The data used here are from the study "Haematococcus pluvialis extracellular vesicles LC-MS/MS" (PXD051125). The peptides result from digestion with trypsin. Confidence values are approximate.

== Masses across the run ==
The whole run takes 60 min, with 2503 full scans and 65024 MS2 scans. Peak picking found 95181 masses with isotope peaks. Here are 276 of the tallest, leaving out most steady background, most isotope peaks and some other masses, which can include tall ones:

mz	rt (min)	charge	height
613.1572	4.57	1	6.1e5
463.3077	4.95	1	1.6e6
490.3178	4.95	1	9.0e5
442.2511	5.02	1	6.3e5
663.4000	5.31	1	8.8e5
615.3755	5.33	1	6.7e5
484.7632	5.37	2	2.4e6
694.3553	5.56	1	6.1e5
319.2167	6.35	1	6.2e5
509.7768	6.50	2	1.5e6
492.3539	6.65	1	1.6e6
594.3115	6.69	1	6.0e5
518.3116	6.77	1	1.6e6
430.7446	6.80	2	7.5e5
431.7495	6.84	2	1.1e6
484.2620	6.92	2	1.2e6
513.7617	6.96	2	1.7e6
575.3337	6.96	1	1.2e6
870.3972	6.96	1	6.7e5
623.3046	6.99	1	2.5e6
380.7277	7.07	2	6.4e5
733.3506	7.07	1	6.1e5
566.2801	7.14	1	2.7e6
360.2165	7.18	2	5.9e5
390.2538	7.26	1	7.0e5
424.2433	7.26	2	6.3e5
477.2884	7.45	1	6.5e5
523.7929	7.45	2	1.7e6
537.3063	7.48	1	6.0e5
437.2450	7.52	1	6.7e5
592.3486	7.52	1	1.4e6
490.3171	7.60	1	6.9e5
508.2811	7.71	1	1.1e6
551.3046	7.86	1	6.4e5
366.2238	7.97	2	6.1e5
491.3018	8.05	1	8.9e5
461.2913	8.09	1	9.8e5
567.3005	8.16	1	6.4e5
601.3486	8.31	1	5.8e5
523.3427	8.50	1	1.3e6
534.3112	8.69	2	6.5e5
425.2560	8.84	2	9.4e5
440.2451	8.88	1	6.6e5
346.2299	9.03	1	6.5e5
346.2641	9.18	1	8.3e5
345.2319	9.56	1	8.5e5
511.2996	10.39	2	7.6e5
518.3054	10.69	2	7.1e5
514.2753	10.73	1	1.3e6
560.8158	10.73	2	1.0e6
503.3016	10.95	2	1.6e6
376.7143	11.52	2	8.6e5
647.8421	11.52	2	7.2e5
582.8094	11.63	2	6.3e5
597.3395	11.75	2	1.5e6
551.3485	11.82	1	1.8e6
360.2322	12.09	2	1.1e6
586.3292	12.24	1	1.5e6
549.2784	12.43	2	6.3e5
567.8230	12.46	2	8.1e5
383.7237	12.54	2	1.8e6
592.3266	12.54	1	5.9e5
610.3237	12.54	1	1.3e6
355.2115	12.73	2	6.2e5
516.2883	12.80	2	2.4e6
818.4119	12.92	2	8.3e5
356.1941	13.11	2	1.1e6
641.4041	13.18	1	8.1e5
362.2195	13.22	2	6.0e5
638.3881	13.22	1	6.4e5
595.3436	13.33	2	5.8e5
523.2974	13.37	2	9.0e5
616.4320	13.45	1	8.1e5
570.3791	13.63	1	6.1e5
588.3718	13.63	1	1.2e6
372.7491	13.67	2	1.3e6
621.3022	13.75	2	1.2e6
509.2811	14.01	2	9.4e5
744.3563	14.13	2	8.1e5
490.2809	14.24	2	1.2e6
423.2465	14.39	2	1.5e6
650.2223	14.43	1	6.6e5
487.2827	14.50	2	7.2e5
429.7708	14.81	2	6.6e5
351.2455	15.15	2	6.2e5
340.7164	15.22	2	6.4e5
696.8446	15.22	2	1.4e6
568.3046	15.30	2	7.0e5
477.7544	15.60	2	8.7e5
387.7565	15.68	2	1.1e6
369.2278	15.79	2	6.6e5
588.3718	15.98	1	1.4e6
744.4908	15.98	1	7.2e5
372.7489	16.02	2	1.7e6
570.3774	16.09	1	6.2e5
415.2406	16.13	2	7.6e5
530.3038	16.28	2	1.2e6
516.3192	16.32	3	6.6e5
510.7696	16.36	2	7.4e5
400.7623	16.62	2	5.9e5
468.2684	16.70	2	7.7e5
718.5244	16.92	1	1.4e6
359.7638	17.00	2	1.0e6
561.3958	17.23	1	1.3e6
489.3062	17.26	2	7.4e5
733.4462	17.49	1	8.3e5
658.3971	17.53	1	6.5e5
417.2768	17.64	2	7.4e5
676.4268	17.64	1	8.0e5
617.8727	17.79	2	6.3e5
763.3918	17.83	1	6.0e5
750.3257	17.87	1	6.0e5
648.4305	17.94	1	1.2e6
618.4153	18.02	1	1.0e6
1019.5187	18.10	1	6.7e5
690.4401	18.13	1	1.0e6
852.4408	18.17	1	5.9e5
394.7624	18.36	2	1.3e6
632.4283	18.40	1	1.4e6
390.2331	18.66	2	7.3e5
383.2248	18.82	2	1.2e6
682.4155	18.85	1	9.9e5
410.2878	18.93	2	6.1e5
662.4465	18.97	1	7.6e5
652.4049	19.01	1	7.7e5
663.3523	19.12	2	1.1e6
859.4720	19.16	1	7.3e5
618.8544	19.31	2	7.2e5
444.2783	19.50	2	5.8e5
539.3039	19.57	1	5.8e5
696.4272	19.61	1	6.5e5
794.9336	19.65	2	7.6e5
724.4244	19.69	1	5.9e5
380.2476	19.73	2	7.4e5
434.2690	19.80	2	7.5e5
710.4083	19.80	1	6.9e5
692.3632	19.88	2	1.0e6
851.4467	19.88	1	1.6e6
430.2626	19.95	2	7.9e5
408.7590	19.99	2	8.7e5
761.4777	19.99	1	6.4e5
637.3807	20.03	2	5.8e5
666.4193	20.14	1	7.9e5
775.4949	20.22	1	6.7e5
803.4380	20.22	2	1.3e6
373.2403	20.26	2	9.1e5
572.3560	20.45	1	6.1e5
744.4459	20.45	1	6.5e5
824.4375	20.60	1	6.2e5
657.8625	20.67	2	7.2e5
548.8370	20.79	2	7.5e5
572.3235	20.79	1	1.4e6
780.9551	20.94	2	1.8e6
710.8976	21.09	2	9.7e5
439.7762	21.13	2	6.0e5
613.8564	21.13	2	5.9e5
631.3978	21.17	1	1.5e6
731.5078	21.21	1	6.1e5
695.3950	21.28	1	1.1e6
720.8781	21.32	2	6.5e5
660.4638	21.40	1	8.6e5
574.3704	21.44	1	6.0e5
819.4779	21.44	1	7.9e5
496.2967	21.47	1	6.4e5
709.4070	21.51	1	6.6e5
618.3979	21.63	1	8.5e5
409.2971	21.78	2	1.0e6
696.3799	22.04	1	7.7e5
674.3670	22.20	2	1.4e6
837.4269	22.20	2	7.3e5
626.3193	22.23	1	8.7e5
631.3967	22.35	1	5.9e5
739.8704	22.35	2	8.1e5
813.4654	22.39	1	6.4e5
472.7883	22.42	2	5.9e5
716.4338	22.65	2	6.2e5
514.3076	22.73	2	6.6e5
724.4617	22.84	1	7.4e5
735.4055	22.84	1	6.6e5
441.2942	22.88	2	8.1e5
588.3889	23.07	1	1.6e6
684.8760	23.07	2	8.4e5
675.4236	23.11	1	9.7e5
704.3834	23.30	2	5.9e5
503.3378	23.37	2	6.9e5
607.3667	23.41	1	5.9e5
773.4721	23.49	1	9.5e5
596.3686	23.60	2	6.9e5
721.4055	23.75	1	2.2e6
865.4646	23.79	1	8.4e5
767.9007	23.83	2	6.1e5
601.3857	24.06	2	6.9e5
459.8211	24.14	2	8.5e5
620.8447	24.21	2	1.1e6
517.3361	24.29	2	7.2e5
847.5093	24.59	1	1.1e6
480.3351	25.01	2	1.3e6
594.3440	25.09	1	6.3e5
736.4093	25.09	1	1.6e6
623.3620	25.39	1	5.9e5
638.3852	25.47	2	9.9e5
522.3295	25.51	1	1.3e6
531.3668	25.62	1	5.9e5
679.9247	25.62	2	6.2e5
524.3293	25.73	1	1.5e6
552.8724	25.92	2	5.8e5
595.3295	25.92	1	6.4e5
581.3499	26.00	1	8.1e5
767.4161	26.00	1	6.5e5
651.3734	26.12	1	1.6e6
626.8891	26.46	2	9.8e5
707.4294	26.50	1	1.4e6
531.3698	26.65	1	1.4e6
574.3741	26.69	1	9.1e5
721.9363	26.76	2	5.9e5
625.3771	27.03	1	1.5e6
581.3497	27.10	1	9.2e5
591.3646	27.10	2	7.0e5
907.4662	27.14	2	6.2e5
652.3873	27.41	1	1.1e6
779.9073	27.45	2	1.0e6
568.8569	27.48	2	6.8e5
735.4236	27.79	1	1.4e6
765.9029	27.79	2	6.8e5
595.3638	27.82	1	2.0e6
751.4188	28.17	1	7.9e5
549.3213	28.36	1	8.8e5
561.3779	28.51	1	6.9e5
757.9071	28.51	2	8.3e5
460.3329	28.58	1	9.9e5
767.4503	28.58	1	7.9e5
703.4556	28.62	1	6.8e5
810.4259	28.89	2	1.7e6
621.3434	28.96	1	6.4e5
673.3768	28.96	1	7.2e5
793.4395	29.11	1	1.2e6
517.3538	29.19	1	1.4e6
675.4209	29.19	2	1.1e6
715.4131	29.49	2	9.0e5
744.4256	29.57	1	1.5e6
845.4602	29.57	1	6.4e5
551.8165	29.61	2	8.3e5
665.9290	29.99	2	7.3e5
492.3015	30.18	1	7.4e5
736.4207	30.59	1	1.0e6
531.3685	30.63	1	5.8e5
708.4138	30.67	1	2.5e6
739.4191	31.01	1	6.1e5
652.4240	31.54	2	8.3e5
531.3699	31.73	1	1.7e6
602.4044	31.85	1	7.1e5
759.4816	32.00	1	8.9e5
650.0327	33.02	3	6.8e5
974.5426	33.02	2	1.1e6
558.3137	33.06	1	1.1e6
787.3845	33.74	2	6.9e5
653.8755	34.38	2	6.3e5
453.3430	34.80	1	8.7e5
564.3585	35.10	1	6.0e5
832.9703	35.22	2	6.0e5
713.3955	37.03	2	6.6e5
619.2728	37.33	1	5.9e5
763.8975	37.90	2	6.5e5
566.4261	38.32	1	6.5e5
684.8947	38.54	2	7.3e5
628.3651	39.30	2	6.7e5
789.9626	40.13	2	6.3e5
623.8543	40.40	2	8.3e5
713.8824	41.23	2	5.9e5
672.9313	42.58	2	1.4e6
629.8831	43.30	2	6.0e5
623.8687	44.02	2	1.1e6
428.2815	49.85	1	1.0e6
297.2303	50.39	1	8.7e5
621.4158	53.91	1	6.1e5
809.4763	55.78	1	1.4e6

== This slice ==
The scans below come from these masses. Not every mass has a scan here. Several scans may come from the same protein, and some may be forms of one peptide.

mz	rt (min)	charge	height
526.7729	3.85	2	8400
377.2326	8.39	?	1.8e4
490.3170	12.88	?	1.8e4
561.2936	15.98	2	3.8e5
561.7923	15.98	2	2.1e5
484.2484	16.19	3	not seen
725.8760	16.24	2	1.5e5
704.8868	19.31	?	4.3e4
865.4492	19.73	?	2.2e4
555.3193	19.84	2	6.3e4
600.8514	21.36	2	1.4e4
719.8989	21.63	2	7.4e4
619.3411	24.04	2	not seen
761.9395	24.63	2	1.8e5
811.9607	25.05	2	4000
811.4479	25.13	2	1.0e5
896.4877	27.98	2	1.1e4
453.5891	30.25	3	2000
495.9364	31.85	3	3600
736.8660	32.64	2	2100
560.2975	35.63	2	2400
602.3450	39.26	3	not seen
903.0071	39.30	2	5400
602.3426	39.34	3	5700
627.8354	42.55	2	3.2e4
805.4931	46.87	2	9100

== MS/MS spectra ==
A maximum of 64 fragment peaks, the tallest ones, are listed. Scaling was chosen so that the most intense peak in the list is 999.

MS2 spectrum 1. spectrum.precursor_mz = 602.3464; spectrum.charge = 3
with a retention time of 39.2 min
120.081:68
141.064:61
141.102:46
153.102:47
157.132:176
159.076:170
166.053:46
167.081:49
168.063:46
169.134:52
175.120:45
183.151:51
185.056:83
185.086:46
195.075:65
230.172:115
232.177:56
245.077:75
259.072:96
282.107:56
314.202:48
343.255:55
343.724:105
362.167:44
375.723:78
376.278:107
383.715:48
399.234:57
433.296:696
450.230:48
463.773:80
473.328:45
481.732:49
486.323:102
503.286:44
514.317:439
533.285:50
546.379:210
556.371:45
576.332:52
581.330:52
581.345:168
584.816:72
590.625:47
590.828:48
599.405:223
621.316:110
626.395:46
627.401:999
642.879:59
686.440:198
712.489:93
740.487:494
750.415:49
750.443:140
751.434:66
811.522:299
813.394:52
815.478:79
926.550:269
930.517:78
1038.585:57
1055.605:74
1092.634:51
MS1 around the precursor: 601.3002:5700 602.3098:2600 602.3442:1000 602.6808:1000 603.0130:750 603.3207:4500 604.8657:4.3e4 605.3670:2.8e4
Suggested sequence: [TMT6plex]-VGGAILADEM[Oxidation]GLGK[TMT6plex]
Match probability: 99%
Source protein: Helicase ATP-binding domain-containing protein (HaLaN_25757, A0A699ZWX6, Haematococcus lacustris)
Annotation: 376.28 is y1 +K[TMT6plex] | 433.30 is y2 +G | 546.38 is y3 +L | 750.44 is y5 +M[Oxidation]G | 375.72 is y5²⁺ | 533.29 is y8²⁺ +ADE | 514.32 is b4 | 627.40 is b5 +I | 740.49 is b6 +L | 811.52 is b7 +A | 926.55 is b8 +D | 1055.61 is b9 +E | 686.44 is y5-CH4SO | 343.72 is y5-CH4SO²⁺ | 815.48 is y6-CH4SO | 486.32 is a4 | 599.41 is a5 | 712.49 is a6 | 245.08 is internal DE | 230.17 is cleaved tag

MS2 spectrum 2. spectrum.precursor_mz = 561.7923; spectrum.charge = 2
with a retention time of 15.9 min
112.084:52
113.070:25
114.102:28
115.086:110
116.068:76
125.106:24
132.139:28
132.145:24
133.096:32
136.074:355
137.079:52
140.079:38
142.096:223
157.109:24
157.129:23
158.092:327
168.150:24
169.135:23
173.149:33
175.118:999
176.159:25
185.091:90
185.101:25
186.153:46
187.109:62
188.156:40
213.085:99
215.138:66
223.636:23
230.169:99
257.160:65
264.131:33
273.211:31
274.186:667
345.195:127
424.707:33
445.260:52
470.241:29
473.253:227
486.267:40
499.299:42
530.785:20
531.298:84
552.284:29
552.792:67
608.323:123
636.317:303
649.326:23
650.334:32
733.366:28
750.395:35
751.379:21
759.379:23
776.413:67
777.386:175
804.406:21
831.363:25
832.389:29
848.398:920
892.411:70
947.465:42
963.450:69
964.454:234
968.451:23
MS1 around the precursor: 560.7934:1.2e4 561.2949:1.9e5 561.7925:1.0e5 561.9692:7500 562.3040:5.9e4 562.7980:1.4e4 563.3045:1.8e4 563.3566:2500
Suggested sequence: [TMT6plex]-DQYPDVR picked at isotope +1
Match probability: 99%
Source protein: TOG domain-containing protein (HaLaN_26109, A0A6A0A5F8, Haematococcus lacustris)
Annotation: 175.12 is y1 +R | 274.19 is y2 +V | 486.27 is y4 +PD | 649.33 is y5 +Y | 777.39 is y6 +Q | 345.20 is b1 +[TMT6plex]-D | 473.25 is b2 +Q | 636.32 is b3 +Y | 733.37 is b4 +P | 848.40 is b5 +D | 947.47 is b6 +V | 157.11 is y1-H2O | 158.09 is y1-NH3 | 257.16 is y2-NH3 | 759.38 is y6-H2O | 831.36 is b5-NH3 | 445.26 is a2 | 608.32 is a3 | 552.28 is parent-H2O²⁺ | 185.09 is internal PD-CO | 213.09 is internal PD | 136.07 is imm Y | 230.17 is cleaved tag | 137.08 is imm Y 13C | 650.33 is y5 13C

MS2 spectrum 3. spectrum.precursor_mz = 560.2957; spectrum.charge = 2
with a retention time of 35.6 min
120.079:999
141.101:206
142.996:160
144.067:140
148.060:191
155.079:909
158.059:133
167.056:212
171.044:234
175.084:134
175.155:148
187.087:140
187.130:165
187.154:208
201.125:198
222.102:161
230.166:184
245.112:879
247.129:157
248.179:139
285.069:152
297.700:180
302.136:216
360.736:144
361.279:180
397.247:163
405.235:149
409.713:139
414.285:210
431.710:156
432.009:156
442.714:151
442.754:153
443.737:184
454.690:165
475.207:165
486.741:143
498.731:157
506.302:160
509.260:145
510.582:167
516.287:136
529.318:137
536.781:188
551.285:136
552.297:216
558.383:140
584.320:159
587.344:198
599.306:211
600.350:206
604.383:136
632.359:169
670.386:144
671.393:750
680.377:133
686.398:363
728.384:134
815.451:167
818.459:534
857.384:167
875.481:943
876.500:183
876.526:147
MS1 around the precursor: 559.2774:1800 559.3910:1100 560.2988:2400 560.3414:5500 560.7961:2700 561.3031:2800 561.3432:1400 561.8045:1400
Suggested sequence: [TMT6plex]-IAQEFGPE
Match probability: 95%
Source protein: TOG domain-containing protein (HaLaN_26109, A0A6A0A5F8, Haematococcus lacustris)
Annotation: 148.06 is y1 +E | 245.11 is y2 +P | 302.14 is y3 +G | 414.29 is b2 +[TMT6plex]-IA | 671.39 is b4 +QE | 818.46 is b5 +F | 875.48 is b6 +G | 551.29 is parent-H2O²⁺ | 120.08 is imm F

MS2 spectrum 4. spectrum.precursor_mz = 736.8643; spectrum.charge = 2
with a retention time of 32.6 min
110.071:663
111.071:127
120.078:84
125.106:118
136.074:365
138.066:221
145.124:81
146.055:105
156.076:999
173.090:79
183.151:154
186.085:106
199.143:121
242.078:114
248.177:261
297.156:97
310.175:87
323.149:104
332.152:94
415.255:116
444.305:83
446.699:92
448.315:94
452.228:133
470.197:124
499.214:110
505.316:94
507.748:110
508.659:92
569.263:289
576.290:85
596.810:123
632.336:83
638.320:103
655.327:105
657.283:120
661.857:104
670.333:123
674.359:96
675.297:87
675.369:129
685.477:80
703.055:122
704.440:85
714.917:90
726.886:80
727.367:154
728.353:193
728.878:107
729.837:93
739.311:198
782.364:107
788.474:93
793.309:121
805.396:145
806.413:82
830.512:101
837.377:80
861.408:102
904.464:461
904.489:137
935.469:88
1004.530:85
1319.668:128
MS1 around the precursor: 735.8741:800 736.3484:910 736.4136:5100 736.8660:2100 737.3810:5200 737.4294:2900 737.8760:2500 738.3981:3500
Suggested sequence: [TMT6plex]-DLSEMVVEQGH
Match probability: 98%
Source protein: Qa-SNARE protein, Tlg2/syntaxin16-family (HaLaN_03486, A0A699YZF9, Haematococcus lacustris)
Annotation: 156.08 is y1 +H | 470.20 is y4 +EQG | 569.26 is y5 +V | 674.36 is b4 | 805.40 is b5 +M | 904.46 is b6 +V | 138.07 is y1-H2O | 728.35 is parent-NH3²⁺ | 110.07 is imm H

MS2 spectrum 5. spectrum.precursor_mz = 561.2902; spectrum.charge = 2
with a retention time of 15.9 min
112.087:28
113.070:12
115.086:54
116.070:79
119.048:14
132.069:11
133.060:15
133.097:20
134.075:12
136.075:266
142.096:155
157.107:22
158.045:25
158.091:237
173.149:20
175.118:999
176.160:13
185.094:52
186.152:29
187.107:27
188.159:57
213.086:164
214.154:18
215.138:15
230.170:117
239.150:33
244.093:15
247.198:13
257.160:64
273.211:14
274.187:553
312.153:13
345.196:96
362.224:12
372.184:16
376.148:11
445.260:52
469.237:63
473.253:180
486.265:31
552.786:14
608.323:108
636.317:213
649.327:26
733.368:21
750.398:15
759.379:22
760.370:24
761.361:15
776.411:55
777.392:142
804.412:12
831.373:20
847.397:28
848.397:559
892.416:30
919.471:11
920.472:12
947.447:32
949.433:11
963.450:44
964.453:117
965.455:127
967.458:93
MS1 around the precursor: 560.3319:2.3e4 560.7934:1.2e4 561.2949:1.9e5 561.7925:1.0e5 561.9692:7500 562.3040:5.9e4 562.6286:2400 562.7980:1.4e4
Suggested sequence: [TMT6plex]-DQYPDVR
Match probability: 85%
Competing matches: something unlisted (15%)
Source protein: TOG domain-containing protein (HaLaN_26109, A0A6A0A5F8, Haematococcus lacustris)
Annotation: 175.12 is y1 +R | 274.19 is y2 +V | 486.27 is y4 +PD | 649.33 is y5 +Y | 777.39 is y6 +Q | 345.20 is b1 +[TMT6plex]-D | 473.25 is b2 +Q | 636.32 is b3 +Y | 733.37 is b4 +P | 848.40 is b5 +D | 157.11 is y1-H2O | 158.09 is y1-NH3 | 257.16 is y2-NH3 | 372.18 is y3-NH3 | 469.24 is y4-NH3 | 759.38 is y6-H2O | 831.37 is b5-NH3 | 445.26 is a2 | 608.32 is a3 | 213.09 is internal PD | 312.15 is internal PDV | 376.15 is internal YPD | 112.09 is imm R-NH3 | 136.08 is imm Y | 230.17 is cleaved tag

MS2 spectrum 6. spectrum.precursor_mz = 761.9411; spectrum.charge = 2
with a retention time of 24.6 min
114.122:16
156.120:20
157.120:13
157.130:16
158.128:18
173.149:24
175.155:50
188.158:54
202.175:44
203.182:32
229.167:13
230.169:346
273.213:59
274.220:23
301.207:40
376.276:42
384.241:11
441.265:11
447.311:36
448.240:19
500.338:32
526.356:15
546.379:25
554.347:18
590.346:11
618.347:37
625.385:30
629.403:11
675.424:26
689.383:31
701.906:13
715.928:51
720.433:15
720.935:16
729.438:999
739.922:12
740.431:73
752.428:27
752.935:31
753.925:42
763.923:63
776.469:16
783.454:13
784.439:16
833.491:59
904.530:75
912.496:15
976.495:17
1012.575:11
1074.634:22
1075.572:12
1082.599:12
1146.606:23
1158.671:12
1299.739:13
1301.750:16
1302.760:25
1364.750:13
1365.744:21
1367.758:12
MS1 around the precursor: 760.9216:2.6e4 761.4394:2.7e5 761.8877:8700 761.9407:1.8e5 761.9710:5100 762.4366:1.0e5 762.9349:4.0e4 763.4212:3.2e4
Suggested sequence: [TMT6plex]-M[Oxidation]ASIAQEVAK[TMT6plex] picked at isotope +1
Match probability: 65%
Competing matches: something unlisted (35%)
Source protein: FAD-binding oxidoreductase (HaLaN_09468, A0A699YUT4, Haematococcus lacustris), if the peptide is right
Annotation: 376.28 is y1 +K[TMT6plex] | 447.31 is y2 +A | 546.38 is y3 +V | 675.42 is y4 +E | 1074.63 is y8 | 448.24 is b2 +[TMT6plex]-M[Oxidation]A | 976.50 is b7 | 1075.57 is b8 +V | 1146.61 is b9 +A | 384.24 is b2-CH4SO | 783.45 is b6-CH4SO | 912.50 is b7-CH4SO | 1082.60 is b9-CH4SO | 729.44 is parent-CH4SO²⁺ | 752.43 is parent-H2O²⁺ | 752.94 is parent-NH3²⁺ | 230.17 is cleaved tag

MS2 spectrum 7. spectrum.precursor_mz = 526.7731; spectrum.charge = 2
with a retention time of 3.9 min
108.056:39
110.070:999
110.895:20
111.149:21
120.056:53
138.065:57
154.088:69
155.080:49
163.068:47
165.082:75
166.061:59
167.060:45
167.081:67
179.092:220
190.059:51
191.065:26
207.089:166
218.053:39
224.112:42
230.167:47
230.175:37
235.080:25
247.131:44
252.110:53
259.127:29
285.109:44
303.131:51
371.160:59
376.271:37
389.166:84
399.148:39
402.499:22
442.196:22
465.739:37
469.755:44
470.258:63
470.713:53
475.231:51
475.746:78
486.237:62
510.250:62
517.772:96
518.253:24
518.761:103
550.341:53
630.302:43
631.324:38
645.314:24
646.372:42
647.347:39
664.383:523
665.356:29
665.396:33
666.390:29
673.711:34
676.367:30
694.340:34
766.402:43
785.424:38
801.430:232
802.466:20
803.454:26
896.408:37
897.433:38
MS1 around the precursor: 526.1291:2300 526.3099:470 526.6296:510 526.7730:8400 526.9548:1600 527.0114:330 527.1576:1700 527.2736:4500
Suggested sequence: unknown

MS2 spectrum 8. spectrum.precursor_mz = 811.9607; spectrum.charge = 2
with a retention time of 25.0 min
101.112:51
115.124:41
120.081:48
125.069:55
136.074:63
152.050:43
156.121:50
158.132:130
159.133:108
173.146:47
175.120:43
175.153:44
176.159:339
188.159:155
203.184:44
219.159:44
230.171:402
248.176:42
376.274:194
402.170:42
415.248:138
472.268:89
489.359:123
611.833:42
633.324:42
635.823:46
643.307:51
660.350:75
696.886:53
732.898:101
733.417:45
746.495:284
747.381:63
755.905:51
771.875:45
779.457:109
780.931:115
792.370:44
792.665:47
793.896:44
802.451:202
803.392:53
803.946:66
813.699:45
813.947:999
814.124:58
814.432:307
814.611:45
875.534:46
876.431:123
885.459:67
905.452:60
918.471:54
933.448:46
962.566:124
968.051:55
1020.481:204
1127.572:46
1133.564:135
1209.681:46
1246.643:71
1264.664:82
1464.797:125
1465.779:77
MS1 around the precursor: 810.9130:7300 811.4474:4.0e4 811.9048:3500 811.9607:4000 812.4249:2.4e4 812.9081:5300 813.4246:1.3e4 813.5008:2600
Suggested sequence: [TMT6plex]-GQGSTSEGSLLK[TMT6plex] picked at isotope +1
Match probability: 99%
Source protein: DNA-directed RNA polymerase subunit (rpoC1b, A0A0S2IDC2, Haematococcus lacustris)
Annotation: 376.27 is y1 +K[TMT6plex] | 489.36 is y2 +L | 746.50 is y5 +GSL | 875.53 is y6 +E | 962.57 is y7 +S | 415.25 is b2 +[TMT6plex]-GQ | 472.27 is b3 +G | 660.35 is b5 +ST | 747.38 is b6 +S | 876.43 is b7 +E | 933.45 is b8 +G | 1020.48 is b9 +S | 1133.56 is b10 +L | 1246.64 is b11 +L | 905.45 is a8 | 802.45 is parent-H2O²⁺ | 230.17 is cleaved tag

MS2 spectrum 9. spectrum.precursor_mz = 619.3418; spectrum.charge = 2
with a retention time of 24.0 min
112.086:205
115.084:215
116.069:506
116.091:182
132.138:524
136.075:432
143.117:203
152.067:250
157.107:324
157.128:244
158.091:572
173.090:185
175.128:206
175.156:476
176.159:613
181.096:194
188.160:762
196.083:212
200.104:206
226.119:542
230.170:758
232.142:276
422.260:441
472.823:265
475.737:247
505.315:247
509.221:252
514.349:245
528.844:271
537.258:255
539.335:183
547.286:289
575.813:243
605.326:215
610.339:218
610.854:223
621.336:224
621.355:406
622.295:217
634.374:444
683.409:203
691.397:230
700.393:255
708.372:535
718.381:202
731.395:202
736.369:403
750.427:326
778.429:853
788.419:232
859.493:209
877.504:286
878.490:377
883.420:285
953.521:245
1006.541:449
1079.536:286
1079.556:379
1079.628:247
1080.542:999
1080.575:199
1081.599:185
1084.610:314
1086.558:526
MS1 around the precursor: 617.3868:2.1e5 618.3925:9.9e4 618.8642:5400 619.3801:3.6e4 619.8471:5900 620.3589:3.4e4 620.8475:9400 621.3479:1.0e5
Suggested sequence: [TMT6plex]-GYALGSVEGR
Match probability: 99%
Source protein: Mitotic checkpoint protein bub3 (HaLaN_31918, A0A6A0AKV5, Haematococcus lacustris)
Annotation: 232.14 is y2 +GR | 547.29 is y5 +SVE | 788.42 is y8 +ALG | 634.37 is b4 | 691.40 is b5 +G | 778.43 is b6 +S | 877.50 is b7 +V | 1006.54 is b8 +E | 157.11 is y1-H2O | 158.09 is y1-NH3 | 859.49 is b7-H2O | 422.26 is a2 | 610.34 is parent-H2O²⁺ | 112.09 is imm R-NH3 | 136.08 is imm Y | 230.17 is cleaved tag

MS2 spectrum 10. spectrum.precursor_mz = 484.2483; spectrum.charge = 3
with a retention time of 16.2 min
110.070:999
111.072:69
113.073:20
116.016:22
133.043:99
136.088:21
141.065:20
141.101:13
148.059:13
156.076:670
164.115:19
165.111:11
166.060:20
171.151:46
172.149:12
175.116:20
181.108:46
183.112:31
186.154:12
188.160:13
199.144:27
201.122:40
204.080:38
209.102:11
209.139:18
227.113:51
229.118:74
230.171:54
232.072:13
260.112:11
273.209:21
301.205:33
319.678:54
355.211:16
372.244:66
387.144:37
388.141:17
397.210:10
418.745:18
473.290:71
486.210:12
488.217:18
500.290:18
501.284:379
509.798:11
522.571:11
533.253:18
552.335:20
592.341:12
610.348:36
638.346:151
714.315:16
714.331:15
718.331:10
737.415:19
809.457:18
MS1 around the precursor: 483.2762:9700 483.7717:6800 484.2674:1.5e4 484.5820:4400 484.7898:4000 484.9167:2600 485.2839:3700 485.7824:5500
Suggested sequence: [TMT6plex]-AAEHVVEVC[Carbamidomethyl]AH
Match probability: 99%
Source protein: GPI-anchored surface protein (HaLaN_30787, A0A6A0AGA8, Haematococcus lacustris)
Annotation: 156.08 is y1 +H | 227.11 is y2 +A | 387.14 is y3 +C[Carbamidomethyl] | 486.21 is y4 +V | 714.33 is y6 +VE | 301.21 is b1 +[TMT6plex]-A | 372.24 is b2 +A | 501.28 is b3 +E | 638.35 is b4 +H | 319.68 is b4²⁺ | 737.42 is b5 +V | 418.75 is b6²⁺ +V | 209.10 is y2-H2O | 273.21 is a1 | 473.29 is a3 | 610.35 is a4 | 199.14 is internal VV | 201.12 is internal VE-CO | 204.08 is internal C[Carbamidomethyl]A-CO | 229.12 is internal VE | 232.07 is internal C[Carbamidomethyl]A | 488.22 is internal VEVC[Carbamidomethyl] | 110.07 is imm H | 133.04 is imm C(cam) | 230.17 is cleaved tag | 111.07 is imm H 13C

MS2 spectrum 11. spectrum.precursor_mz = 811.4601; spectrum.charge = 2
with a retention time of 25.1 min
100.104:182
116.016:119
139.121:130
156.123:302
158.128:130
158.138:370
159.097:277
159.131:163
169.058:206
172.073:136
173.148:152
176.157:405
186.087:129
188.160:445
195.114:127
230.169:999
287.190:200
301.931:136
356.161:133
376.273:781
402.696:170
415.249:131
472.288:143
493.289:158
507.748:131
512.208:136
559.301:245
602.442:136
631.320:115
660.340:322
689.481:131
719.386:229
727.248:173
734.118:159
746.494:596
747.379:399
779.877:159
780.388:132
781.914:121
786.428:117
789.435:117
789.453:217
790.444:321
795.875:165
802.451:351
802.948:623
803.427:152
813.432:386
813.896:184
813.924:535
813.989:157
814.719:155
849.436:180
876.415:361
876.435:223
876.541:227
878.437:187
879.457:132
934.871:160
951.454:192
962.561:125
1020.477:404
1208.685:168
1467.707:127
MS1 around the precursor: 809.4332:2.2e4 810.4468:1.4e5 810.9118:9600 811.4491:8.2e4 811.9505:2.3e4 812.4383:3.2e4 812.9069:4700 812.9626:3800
Suggested sequence: [TMT6plex]-GQGSTSEGSLLK[TMT6plex]
Match probability: 99%
Source protein: DNA-directed RNA polymerase subunit (rpoC1b, A0A0S2IDC2, Haematococcus lacustris)
Annotation: 376.27 is y1 +K[TMT6plex] | 602.44 is y3 +LL | 689.48 is y4 +S | 746.49 is y5 +G | 962.56 is y7 +SE | 287.19 is b1 +[TMT6plex]-G | 415.25 is b2 +Q | 559.30 is b4 +GS | 747.38 is b6 +TS | 1020.48 is b9 +EGS | 719.39 is a6 | 802.45 is parent-H2O²⁺ | 802.95 is parent-NH3²⁺ | 230.17 is cleaved tag

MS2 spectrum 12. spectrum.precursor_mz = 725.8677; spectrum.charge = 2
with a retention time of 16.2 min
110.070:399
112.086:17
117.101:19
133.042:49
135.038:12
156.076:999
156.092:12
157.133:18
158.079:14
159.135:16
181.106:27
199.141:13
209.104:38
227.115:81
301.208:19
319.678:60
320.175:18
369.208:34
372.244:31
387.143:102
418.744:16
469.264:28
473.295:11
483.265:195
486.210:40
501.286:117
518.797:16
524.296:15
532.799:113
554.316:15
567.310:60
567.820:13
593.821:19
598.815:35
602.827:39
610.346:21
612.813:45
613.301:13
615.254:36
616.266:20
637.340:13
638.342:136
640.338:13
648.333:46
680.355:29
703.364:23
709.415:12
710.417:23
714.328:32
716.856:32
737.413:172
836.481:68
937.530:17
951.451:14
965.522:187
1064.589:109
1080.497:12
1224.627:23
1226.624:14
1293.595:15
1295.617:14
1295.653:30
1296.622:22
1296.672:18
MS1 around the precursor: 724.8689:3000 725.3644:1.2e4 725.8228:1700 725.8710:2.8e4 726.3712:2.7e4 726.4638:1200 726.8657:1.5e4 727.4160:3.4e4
The same neutral mass as scan 10, in a different charge state and at about the same time. Recurring here: scan 10's b4, b5, b6²⁺, y1, y2, y3, y4 and y6.
Suggested sequence: [TMT6plex]-AAEHVVEVC[Carbamidomethyl]AH
Match probability: 99%
Source protein: GPI-anchored surface protein (HaLaN_30787, A0A6A0AGA8, Haematococcus lacustris)
Annotation: 156.08 is y1 +H | 227.12 is y2 +A | 387.14 is y3 +C[Carbamidomethyl] | 486.21 is y4 +V | 615.25 is y5 +E | 714.33 is y6 +V | 301.21 is b1 +[TMT6plex]-A | 372.24 is b2 +A | 501.29 is b3 +E | 638.34 is b4 +H | 737.41 is b5 +V | 369.21 is b5²⁺ | 836.48 is b6 +V | 418.74 is b6²⁺ | 965.52 is b7 +E | 483.27 is b7²⁺ | 1064.59 is b8 +V | 532.80 is b8²⁺ | 1224.63 is b9 +C[Carbamidomethyl] | 612.81 is b9²⁺ | 1295.65 is b10 +A | 648.33 is b10²⁺ | 209.10 is y2-H2O | 473.30 is a3 | 610.35 is a4 | 709.42 is a5 | 937.53 is a7 | 716.86 is parent-H2O²⁺ | 110.07 is imm H | 133.04 is imm C(cam)

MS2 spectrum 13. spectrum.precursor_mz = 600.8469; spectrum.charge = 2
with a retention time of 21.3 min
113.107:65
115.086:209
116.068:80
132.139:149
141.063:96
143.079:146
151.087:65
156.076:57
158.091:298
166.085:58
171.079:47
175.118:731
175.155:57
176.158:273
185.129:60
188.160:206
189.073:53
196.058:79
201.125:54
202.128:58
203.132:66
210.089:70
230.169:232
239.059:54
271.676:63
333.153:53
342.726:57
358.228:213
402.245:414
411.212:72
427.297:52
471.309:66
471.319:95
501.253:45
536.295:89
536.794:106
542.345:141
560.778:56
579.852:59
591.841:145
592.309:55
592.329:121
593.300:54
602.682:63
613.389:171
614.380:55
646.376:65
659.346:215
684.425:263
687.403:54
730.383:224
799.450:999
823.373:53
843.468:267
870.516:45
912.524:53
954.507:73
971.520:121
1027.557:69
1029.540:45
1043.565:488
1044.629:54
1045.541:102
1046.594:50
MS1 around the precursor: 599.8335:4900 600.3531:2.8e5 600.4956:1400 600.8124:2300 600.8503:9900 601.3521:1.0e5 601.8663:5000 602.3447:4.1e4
Suggested sequence: [TMT6plex]-QIAAADLNR
Match probability: 99%
Source protein: DNA-directed RNA polymerase subunit (rpoC1b, A0A0S2IDC2, Haematococcus lacustris)
Annotation: 175.12 is y1 +R | 402.25 is y3 +LN | 659.35 is y6 +AAD | 730.38 is y7 +A | 843.47 is y8 +I | 358.23 is b1 +[TMT6plex]-Q | 471.31 is b2 +I | 542.35 is b3 +A | 613.39 is b4 +A | 684.43 is b5 +A | 799.45 is b6 +D | 912.52 is b7 +L | 158.09 is y1-NH3 | 591.84 is parent-H2O²⁺ | 592.33 is parent-NH3²⁺ | 185.13 is internal IA | 230.17 is cleaved tag

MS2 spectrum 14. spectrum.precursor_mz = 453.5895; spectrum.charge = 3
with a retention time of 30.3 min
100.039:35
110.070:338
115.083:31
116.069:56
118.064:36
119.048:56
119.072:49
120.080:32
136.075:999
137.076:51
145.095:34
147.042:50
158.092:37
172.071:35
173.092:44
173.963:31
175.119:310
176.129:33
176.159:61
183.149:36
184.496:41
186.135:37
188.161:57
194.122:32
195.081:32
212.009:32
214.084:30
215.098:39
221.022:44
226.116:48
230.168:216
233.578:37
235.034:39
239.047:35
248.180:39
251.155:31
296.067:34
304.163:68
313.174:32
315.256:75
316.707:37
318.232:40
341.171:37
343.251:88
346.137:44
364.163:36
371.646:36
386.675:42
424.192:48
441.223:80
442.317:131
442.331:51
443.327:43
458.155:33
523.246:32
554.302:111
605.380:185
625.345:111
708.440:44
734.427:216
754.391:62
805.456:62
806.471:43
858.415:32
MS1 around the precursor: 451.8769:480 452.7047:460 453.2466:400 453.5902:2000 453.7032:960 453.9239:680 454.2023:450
Suggested sequence: [TMT6plex]-LVYEALHER
Match probability: 99%
Source protein: glycerol-3-phosphate dehydrogenase (HaLaN_09153, A0A699Z2R6, Haematococcus lacustris)
Annotation: 175.12 is y1 +R | 304.16 is y2 +E | 441.22 is y3 +H | 554.30 is y4 +L | 625.35 is y5 +A | 313.17 is y5²⁺ | 754.39 is y6 +E | 343.25 is b1 +[TMT6plex]-L | 442.32 is b2 +V | 605.38 is b3 +Y | 734.43 is b4 +E | 805.46 is b5 +A | 158.09 is y1-NH3 | 424.19 is y3-NH3 | 315.26 is a1 | 110.07 is imm H | 136.08 is imm Y | 230.17 is cleaved tag | 137.08 is imm Y 13C

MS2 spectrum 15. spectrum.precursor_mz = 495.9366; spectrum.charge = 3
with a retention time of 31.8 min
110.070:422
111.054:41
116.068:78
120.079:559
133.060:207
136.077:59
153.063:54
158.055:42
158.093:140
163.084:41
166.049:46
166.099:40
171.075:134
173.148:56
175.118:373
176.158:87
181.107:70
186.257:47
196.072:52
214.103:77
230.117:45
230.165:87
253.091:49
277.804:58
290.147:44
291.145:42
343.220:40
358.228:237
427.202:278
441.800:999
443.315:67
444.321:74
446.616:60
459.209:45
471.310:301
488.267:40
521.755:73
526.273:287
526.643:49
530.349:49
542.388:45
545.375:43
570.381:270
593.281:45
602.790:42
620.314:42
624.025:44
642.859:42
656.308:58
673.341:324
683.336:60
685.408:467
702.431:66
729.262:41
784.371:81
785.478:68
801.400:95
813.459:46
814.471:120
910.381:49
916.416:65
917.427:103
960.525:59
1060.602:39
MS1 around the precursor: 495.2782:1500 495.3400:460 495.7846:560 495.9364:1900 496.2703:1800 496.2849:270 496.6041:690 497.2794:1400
Suggested sequence: [TMT6plex]-QLVDQFVHDR
Match probability: 99%
Source protein: Protein SDA1 (HaLaN_20026, A0A699ZIH2, Haematococcus lacustris)
Annotation: 175.12 is y1 +R | 290.15 is y2 +D | 427.20 is y3 +H | 214.10 is y3²⁺ | 526.27 is y4 +V | 673.34 is y5 +F | 801.40 is y6 +Q | 916.42 is y7 +D | 358.23 is b1 +[TMT6plex]-Q | 471.31 is b2 +L | 570.38 is b3 +V | 685.41 is b4 +D | 813.46 is b5 +Q | 960.53 is b6 +F | 158.09 is y1-NH3 | 656.31 is y5-NH3 | 784.37 is y6-NH3 | 443.32 is a2 | 542.39 is a3 | 253.09 is internal HD | 110.07 is imm H | 120.08 is imm F

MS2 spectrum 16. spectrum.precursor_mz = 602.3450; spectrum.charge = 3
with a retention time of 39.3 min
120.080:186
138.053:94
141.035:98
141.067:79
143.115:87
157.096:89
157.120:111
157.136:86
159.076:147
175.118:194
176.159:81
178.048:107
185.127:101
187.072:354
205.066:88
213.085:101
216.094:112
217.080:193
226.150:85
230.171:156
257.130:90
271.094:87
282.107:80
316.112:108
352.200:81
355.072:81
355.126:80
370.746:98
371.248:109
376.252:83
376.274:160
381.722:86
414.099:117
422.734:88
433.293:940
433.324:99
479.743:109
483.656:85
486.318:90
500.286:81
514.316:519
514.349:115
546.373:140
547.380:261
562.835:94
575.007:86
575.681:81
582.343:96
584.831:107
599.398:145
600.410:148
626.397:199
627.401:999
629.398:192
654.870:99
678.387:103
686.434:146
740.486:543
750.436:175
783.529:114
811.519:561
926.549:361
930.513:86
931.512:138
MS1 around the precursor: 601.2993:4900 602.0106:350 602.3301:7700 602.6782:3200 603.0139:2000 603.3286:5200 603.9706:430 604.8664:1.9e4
The same precursor as scan 1 and at about the same time. The peaks in common include that scan's b5, b6, b7, b8, y1, y2, y3 and y5.
Suggested sequence: [TMT6plex]-VGGAILADEM[Oxidation]GLGK[TMT6plex]
Match probability: 99%
Source protein: Helicase ATP-binding domain-containing protein (HaLaN_25757, A0A699ZWX6, Haematococcus lacustris)
Annotation: 376.27 is y1 +K[TMT6plex] | 433.29 is y2 +G | 546.37 is y3 +L | 750.44 is y5 +M[Oxidation]G | 514.32 is b4 | 627.40 is b5 +I | 740.49 is b6 +L | 811.52 is b7 +A | 926.55 is b8 +D | 686.43 is y5-CH4SO | 783.53 is a7 | 159.08 is internal AD-CO | 185.13 is internal AI | 187.07 is internal AD | 316.11 is internal ADE | 230.17 is cleaved tag

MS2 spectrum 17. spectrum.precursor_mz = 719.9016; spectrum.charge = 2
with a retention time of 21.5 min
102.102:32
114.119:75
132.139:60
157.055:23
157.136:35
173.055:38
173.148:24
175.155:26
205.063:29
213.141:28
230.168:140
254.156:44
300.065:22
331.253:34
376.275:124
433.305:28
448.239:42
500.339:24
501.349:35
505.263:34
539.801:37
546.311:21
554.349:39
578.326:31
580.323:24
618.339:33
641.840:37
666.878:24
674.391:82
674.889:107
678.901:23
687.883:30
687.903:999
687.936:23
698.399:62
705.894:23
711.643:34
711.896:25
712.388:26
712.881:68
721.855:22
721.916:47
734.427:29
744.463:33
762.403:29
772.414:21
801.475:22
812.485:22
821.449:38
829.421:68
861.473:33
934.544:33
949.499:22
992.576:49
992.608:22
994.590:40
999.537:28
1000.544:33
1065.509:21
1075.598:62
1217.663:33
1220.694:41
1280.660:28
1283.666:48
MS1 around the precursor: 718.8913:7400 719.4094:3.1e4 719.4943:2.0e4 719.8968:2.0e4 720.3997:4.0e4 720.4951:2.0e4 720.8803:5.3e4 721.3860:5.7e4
Suggested sequence: [TMT6plex]-AM[Oxidation]GISGVSDK[TMT6plex]
Match probability: 90%
Source protein: Qa-SNARE protein, Tlg2/syntaxin16-family (HaLaN_03486, A0A699YZF9, Haematococcus lacustris)
Annotation: 376.28 is y1 +K[TMT6plex] | 578.33 is y3 +SD | 734.43 is y5 +GV | 821.45 is y6 +S | 934.54 is y7 +I | 448.24 is b2 +[TMT6plex]-AM[Oxidation] | 505.26 is b3 +G | 618.34 is b4 +I | 762.40 is b6 +SG | 861.47 is b7 +V | 554.35 is b4-CH4SO | 698.40 is b6-CH4SO | 687.90 is parent-CH4SO²⁺ | 230.17 is cleaved tag

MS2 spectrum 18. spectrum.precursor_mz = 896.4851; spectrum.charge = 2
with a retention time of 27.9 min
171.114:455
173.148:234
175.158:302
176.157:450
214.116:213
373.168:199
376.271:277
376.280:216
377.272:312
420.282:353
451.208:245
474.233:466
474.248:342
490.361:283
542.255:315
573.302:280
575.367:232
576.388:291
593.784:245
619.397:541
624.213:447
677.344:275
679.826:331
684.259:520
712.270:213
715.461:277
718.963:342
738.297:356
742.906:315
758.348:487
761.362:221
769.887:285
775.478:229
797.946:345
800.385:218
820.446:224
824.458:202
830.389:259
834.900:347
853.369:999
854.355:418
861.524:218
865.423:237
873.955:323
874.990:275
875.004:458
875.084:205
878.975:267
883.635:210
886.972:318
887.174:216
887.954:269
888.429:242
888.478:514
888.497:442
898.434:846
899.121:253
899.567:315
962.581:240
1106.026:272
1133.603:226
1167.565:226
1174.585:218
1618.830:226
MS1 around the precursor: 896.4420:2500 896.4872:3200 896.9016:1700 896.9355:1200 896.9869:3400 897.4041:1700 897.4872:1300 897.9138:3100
Suggested sequence: [TMT6plex]-EDVQETSGVELK[TMT6plex]
Match probability: 90%
Source protein: Cationic amino acid transporter (HaLaN_12949, A0A699ZB99, Haematococcus lacustris)
Annotation: 376.28 is y1 +K[TMT6plex] | 861.52 is y6 | 962.58 is y7 +T | 474.23 is b2 +[TMT6plex]-ED | 573.30 is b3 +V | 1174.59 is b9

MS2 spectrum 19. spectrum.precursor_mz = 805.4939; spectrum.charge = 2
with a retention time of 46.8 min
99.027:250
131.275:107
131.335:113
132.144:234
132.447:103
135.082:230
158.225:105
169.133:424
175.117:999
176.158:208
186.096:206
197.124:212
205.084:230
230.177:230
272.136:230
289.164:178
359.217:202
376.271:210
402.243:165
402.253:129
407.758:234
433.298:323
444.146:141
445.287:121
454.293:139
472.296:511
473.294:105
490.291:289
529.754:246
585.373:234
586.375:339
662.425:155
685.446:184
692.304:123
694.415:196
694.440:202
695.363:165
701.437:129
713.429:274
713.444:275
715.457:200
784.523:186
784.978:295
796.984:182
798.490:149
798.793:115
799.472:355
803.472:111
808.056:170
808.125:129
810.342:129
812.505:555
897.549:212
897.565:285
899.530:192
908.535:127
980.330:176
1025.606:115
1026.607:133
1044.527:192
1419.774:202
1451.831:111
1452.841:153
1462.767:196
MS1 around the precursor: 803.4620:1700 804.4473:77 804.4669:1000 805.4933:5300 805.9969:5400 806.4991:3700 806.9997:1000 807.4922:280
Suggested sequence: [TMT6plex]-EILQVSPVLLNR
Match probability: 99%
Source protein: DNA-directed RNA polymerase subunit (rpoC1b, A0A0S2IDC2, Haematococcus lacustris)
Annotation: 175.12 is y1 +R | 289.16 is y2 +N | 402.24 is y3 +L | 798.49 is y7 | 897.55 is y8 +V | 1025.61 is y9 +Q | 359.22 is b1 +[TMT6plex]-E | 472.30 is b2 +I | 585.37 is b3 +L | 713.44 is b4 +Q | 812.51 is b5 +V | 899.53 is b6 +S | 272.14 is y2-NH3 | 694.42 is y6-NH3 | 454.29 is b2-H2O | 685.45 is a4 | 796.98 is parent-NH3²⁺ | 1026.61 is y9 13C

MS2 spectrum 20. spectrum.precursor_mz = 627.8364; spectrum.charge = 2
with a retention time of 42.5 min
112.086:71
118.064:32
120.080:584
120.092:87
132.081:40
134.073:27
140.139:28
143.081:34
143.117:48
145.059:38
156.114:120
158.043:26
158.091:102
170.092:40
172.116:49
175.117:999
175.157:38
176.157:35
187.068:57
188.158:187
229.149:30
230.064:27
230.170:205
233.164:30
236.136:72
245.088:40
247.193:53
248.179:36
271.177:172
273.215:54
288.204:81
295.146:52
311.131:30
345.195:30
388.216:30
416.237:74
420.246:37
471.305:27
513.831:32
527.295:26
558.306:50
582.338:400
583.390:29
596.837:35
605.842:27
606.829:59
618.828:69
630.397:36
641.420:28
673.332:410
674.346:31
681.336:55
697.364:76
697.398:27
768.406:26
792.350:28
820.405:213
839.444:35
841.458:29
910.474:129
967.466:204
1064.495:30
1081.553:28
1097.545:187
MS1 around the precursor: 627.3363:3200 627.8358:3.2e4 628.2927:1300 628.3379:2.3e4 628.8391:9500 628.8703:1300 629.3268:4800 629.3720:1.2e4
Suggested sequence: [TMT6plex]-DAAADFFLR
Match probability: 99%
Source protein: Uncharacterized protein (HaLaN_07203, A0A699YMZ9, Haematococcus lacustris)
Annotation: 175.12 is y1 +R | 288.20 is y2 +L | 582.34 is y4 +FF | 697.36 is y5 +D | 768.41 is y6 +A | 839.44 is y7 +A | 910.47 is y8 +A | 345.20 is b1 +[TMT6plex]-D | 416.24 is b2 +A | 558.31 is b4 +AA | 673.33 is b5 +D | 820.41 is b6 +F | 967.47 is b7 +F | 158.09 is y1-NH3 | 271.18 is y2-NH3 | 618.83 is parent-H2O²⁺ | 143.08 is internal AA | 112.09 is imm R-NH3 | 120.08 is imm F | 230.17 is cleaved tag

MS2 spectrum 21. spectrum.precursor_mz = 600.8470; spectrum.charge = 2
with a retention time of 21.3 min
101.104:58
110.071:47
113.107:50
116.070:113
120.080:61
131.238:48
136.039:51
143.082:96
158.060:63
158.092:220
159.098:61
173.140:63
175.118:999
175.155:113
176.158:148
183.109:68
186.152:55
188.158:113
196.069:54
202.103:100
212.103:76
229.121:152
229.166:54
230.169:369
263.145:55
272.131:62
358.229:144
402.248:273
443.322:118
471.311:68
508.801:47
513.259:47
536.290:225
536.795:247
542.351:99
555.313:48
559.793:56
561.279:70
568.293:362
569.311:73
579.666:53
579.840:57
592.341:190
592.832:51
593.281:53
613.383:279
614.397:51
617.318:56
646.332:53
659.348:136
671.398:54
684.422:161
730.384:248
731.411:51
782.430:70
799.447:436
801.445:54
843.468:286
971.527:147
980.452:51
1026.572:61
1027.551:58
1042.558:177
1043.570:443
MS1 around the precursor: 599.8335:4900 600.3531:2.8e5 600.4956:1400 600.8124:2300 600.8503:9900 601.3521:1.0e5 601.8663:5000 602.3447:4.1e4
The same precursor as scan 13 and at about the same time. Shared peaks include that scan's b4, b5, b6, y1, y3, y6, y7 and y8.
Suggested sequence: [TMT6plex]-QIAAADLNR
Match probability: 99%
Source protein: DNA-directed RNA polymerase subunit (rpoC1b, A0A0S2IDC2, Haematococcus lacustris)
Annotation: 175.12 is y1 +R | 402.25 is y3 +LN | 659.35 is y6 +AAD | 730.38 is y7 +A | 843.47 is y8 +I | 358.23 is b1 +[TMT6plex]-Q | 471.31 is b2 +I | 542.35 is b3 +A | 613.38 is b4 +A | 684.42 is b5 +A | 799.45 is b6 +D | 1026.57 is b8 +LN | 158.09 is y1-NH3 | 272.13 is y2-NH3 | 782.43 is b6-NH3 | 443.32 is a2 | 592.34 is parent-NH3²⁺ | 143.08 is internal AA | 230.17 is cleaved tag

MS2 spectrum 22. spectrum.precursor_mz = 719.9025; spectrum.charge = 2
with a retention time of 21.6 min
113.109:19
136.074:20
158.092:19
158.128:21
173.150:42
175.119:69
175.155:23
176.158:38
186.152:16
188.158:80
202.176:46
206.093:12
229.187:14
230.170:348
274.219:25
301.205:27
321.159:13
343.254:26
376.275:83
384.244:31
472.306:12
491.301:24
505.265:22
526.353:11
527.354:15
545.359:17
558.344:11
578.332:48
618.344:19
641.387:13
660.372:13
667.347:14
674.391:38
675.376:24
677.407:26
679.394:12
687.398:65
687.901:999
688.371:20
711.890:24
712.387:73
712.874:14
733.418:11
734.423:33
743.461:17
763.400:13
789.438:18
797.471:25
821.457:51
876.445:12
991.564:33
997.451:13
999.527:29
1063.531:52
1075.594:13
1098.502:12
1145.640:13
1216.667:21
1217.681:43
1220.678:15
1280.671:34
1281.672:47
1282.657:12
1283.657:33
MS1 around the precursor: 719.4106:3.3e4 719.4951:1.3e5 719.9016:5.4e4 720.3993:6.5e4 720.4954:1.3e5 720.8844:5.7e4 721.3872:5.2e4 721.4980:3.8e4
Same precursor as scan 17 and at about the same time. The peaks in common include that scan's b3, b4, y1, y3, y5 and y6.
Suggested sequence: [TMT6plex]-AM[Oxidation]GISGVSDK[TMT6plex]
Match probability: 90%
Source protein: Qa-SNARE protein, Tlg2/syntaxin16-family (HaLaN_03486, A0A699YZF9, Haematococcus lacustris)
Annotation: 376.28 is y1 +K[TMT6plex] | 491.30 is y2 +D | 578.33 is y3 +S | 677.41 is y4 +V | 734.42 is y5 +G | 821.46 is y6 +S | 991.56 is y8 +GI | 301.21 is b1 +[TMT6plex]-A | 505.27 is b3 +M[Oxidation]G | 618.34 is b4 +I | 1063.53 is b9 | 660.37 is y4-NH3 | 384.24 is b2-CH4SO | 797.47 is b7-CH4SO | 999.53 is b9-CH4SO | 687.90 is parent-CH4SO²⁺ | 230.17 is cleaved tag

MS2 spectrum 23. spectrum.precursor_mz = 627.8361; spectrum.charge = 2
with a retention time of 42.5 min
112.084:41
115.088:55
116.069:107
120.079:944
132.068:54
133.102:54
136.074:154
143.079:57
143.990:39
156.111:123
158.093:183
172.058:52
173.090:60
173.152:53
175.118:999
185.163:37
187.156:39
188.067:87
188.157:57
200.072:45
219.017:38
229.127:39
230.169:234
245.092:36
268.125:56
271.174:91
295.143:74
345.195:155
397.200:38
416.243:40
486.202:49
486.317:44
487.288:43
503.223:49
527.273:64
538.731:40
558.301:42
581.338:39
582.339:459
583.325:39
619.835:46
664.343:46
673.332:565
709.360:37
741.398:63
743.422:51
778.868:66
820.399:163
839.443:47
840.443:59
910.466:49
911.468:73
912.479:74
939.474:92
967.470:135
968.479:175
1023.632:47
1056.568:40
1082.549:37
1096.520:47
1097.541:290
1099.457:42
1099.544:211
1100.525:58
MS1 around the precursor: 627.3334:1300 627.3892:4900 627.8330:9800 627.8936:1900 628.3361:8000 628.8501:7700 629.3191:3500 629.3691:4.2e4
The same precursor as scan 20 and at about the same time. Shared peaks include that scan's b4, b5, b6, b7, y1, y4, y7 and y8.
Suggested sequence: [TMT6plex]-DAAADFFLR
Match probability: 99%
Source protein: Uncharacterized protein (HaLaN_07203, A0A699YMZ9, Haematococcus lacustris)
Annotation: 175.12 is y1 +R | 582.34 is y4 +FFL | 839.44 is y7 +AAD | 910.47 is y8 +A | 345.20 is b1 +[TMT6plex]-D | 558.30 is b4 +AAA | 673.33 is b5 +D | 820.40 is b6 +F | 967.47 is b7 +F | 158.09 is y1-NH3 | 271.17 is y2-NH3 | 939.47 is a7 | 143.08 is internal AA | 295.14 is internal FF | 120.08 is imm F | 230.17 is cleaved tag

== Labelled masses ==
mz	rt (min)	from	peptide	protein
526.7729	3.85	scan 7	not assigned	-
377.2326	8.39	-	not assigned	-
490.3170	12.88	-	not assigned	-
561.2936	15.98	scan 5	[TMT6plex]-DQYPDVR	TOG domain-containing protein (A0A6A0A5F8)
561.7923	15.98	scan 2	[TMT6plex]-DQYPDVR picked at isotope +1	TOG domain-containing protein (A0A6A0A5F8)
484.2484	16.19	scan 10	[TMT6plex]-AAEHVVEVC[Carbamidomethyl]AH	GPI-anchored surface protein (A0A6A0AGA8)
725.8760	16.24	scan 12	[TMT6plex]-AAEHVVEVC[Carbamidomethyl]AH	GPI-anchored surface protein (A0A6A0AGA8)
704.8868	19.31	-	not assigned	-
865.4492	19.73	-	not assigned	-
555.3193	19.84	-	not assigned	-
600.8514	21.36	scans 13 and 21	[TMT6plex]-QIAAADLNR	rpoC1b
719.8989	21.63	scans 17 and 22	[TMT6plex]-AM[Oxidation]GISGVSDK[TMT6plex]	Qa-SNARE protein, Tlg2/syntaxin16-family (A0A699YZF9)
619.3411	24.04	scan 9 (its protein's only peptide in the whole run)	[TMT6plex]-GYALGSVEGR	Mitotic checkpoint protein bub3 (A0A6A0AKV5) (rests on one peptide)
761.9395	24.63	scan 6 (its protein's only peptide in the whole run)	[TMT6plex]-M[Oxidation]ASIAQEVAK[TMT6plex] picked at isotope +1 (uncertain)	FAD-binding oxidoreductase (A0A699YUT4), if the peptide is right (rests on one peptide)
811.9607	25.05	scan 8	[TMT6plex]-GQGSTSEGSLLK[TMT6plex] picked at isotope +1	rpoC1b
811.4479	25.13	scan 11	[TMT6plex]-GQGSTSEGSLLK[TMT6plex]	rpoC1b
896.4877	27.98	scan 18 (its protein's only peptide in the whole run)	[TMT6plex]-EDVQETSGVELK[TMT6plex]	Cationic amino acid transporter (A0A699ZB99) (rests on one peptide)
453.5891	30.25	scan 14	[TMT6plex]-LVYEALHER	glycerol-3-phosphate dehydrogenase (A0A699Z2R6)
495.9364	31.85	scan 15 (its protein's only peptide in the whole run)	[TMT6plex]-QLVDQFVHDR	Protein SDA1 (A0A699ZIH2) (rests on one peptide)
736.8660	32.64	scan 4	[TMT6plex]-DLSEMVVEQGH	Qa-SNARE protein, Tlg2/syntaxin16-family (A0A699YZF9)
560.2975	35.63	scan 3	[TMT6plex]-IAQEFGPE	TOG domain-containing protein (A0A6A0A5F8)
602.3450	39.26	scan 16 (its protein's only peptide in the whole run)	[TMT6plex]-VGGAILADEM[Oxidation]GLGK[TMT6plex]	Helicase ATP-binding domain-containing protein (A0A699ZWX6) (rests on one peptide)
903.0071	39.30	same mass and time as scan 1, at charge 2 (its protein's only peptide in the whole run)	[TMT6plex]-VGGAILADEM[Oxidation]GLGK[TMT6plex]	Helicase ATP-binding domain-containing protein (A0A699ZWX6) (rests on one peptide)
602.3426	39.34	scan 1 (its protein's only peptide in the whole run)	[TMT6plex]-VGGAILADEM[Oxidation]GLGK[TMT6plex]	Helicase ATP-binding domain-containing protein (A0A699ZWX6) (rests on one peptide)
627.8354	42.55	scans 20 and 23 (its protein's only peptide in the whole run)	[TMT6plex]-DAAADFFLR	Uncharacterized protein (A0A699YMZ9) (rests on one peptide)
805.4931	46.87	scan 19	[TMT6plex]-EILQVSPVLLNR	rpoC1b

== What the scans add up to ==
- Scans 2, 3 and 5: 2 peptides of TOG domain-containing protein (HaLaN_26109, A0A6A0A5F8, Haematococcus lacustris). These scans cover residues 328-334 and 422-429 of its 623 residues.
- Scans 4, 17 and 22: 2 peptides of Qa-SNARE protein, Tlg2/syntaxin16-family (HaLaN_03486, A0A699YZF9, Haematococcus lacustris). These scans cover residues 28-37 and 230-240 of its 298 residues.
- Scans 8, 11, 13, 19 and 21: 3 peptides of DNA-directed RNA polymerase subunit (rpoC1b, A0A0S2IDC2, Haematococcus lacustris). These scans cover residues 208-216, 281-292 and 393-404 of its 673 residues.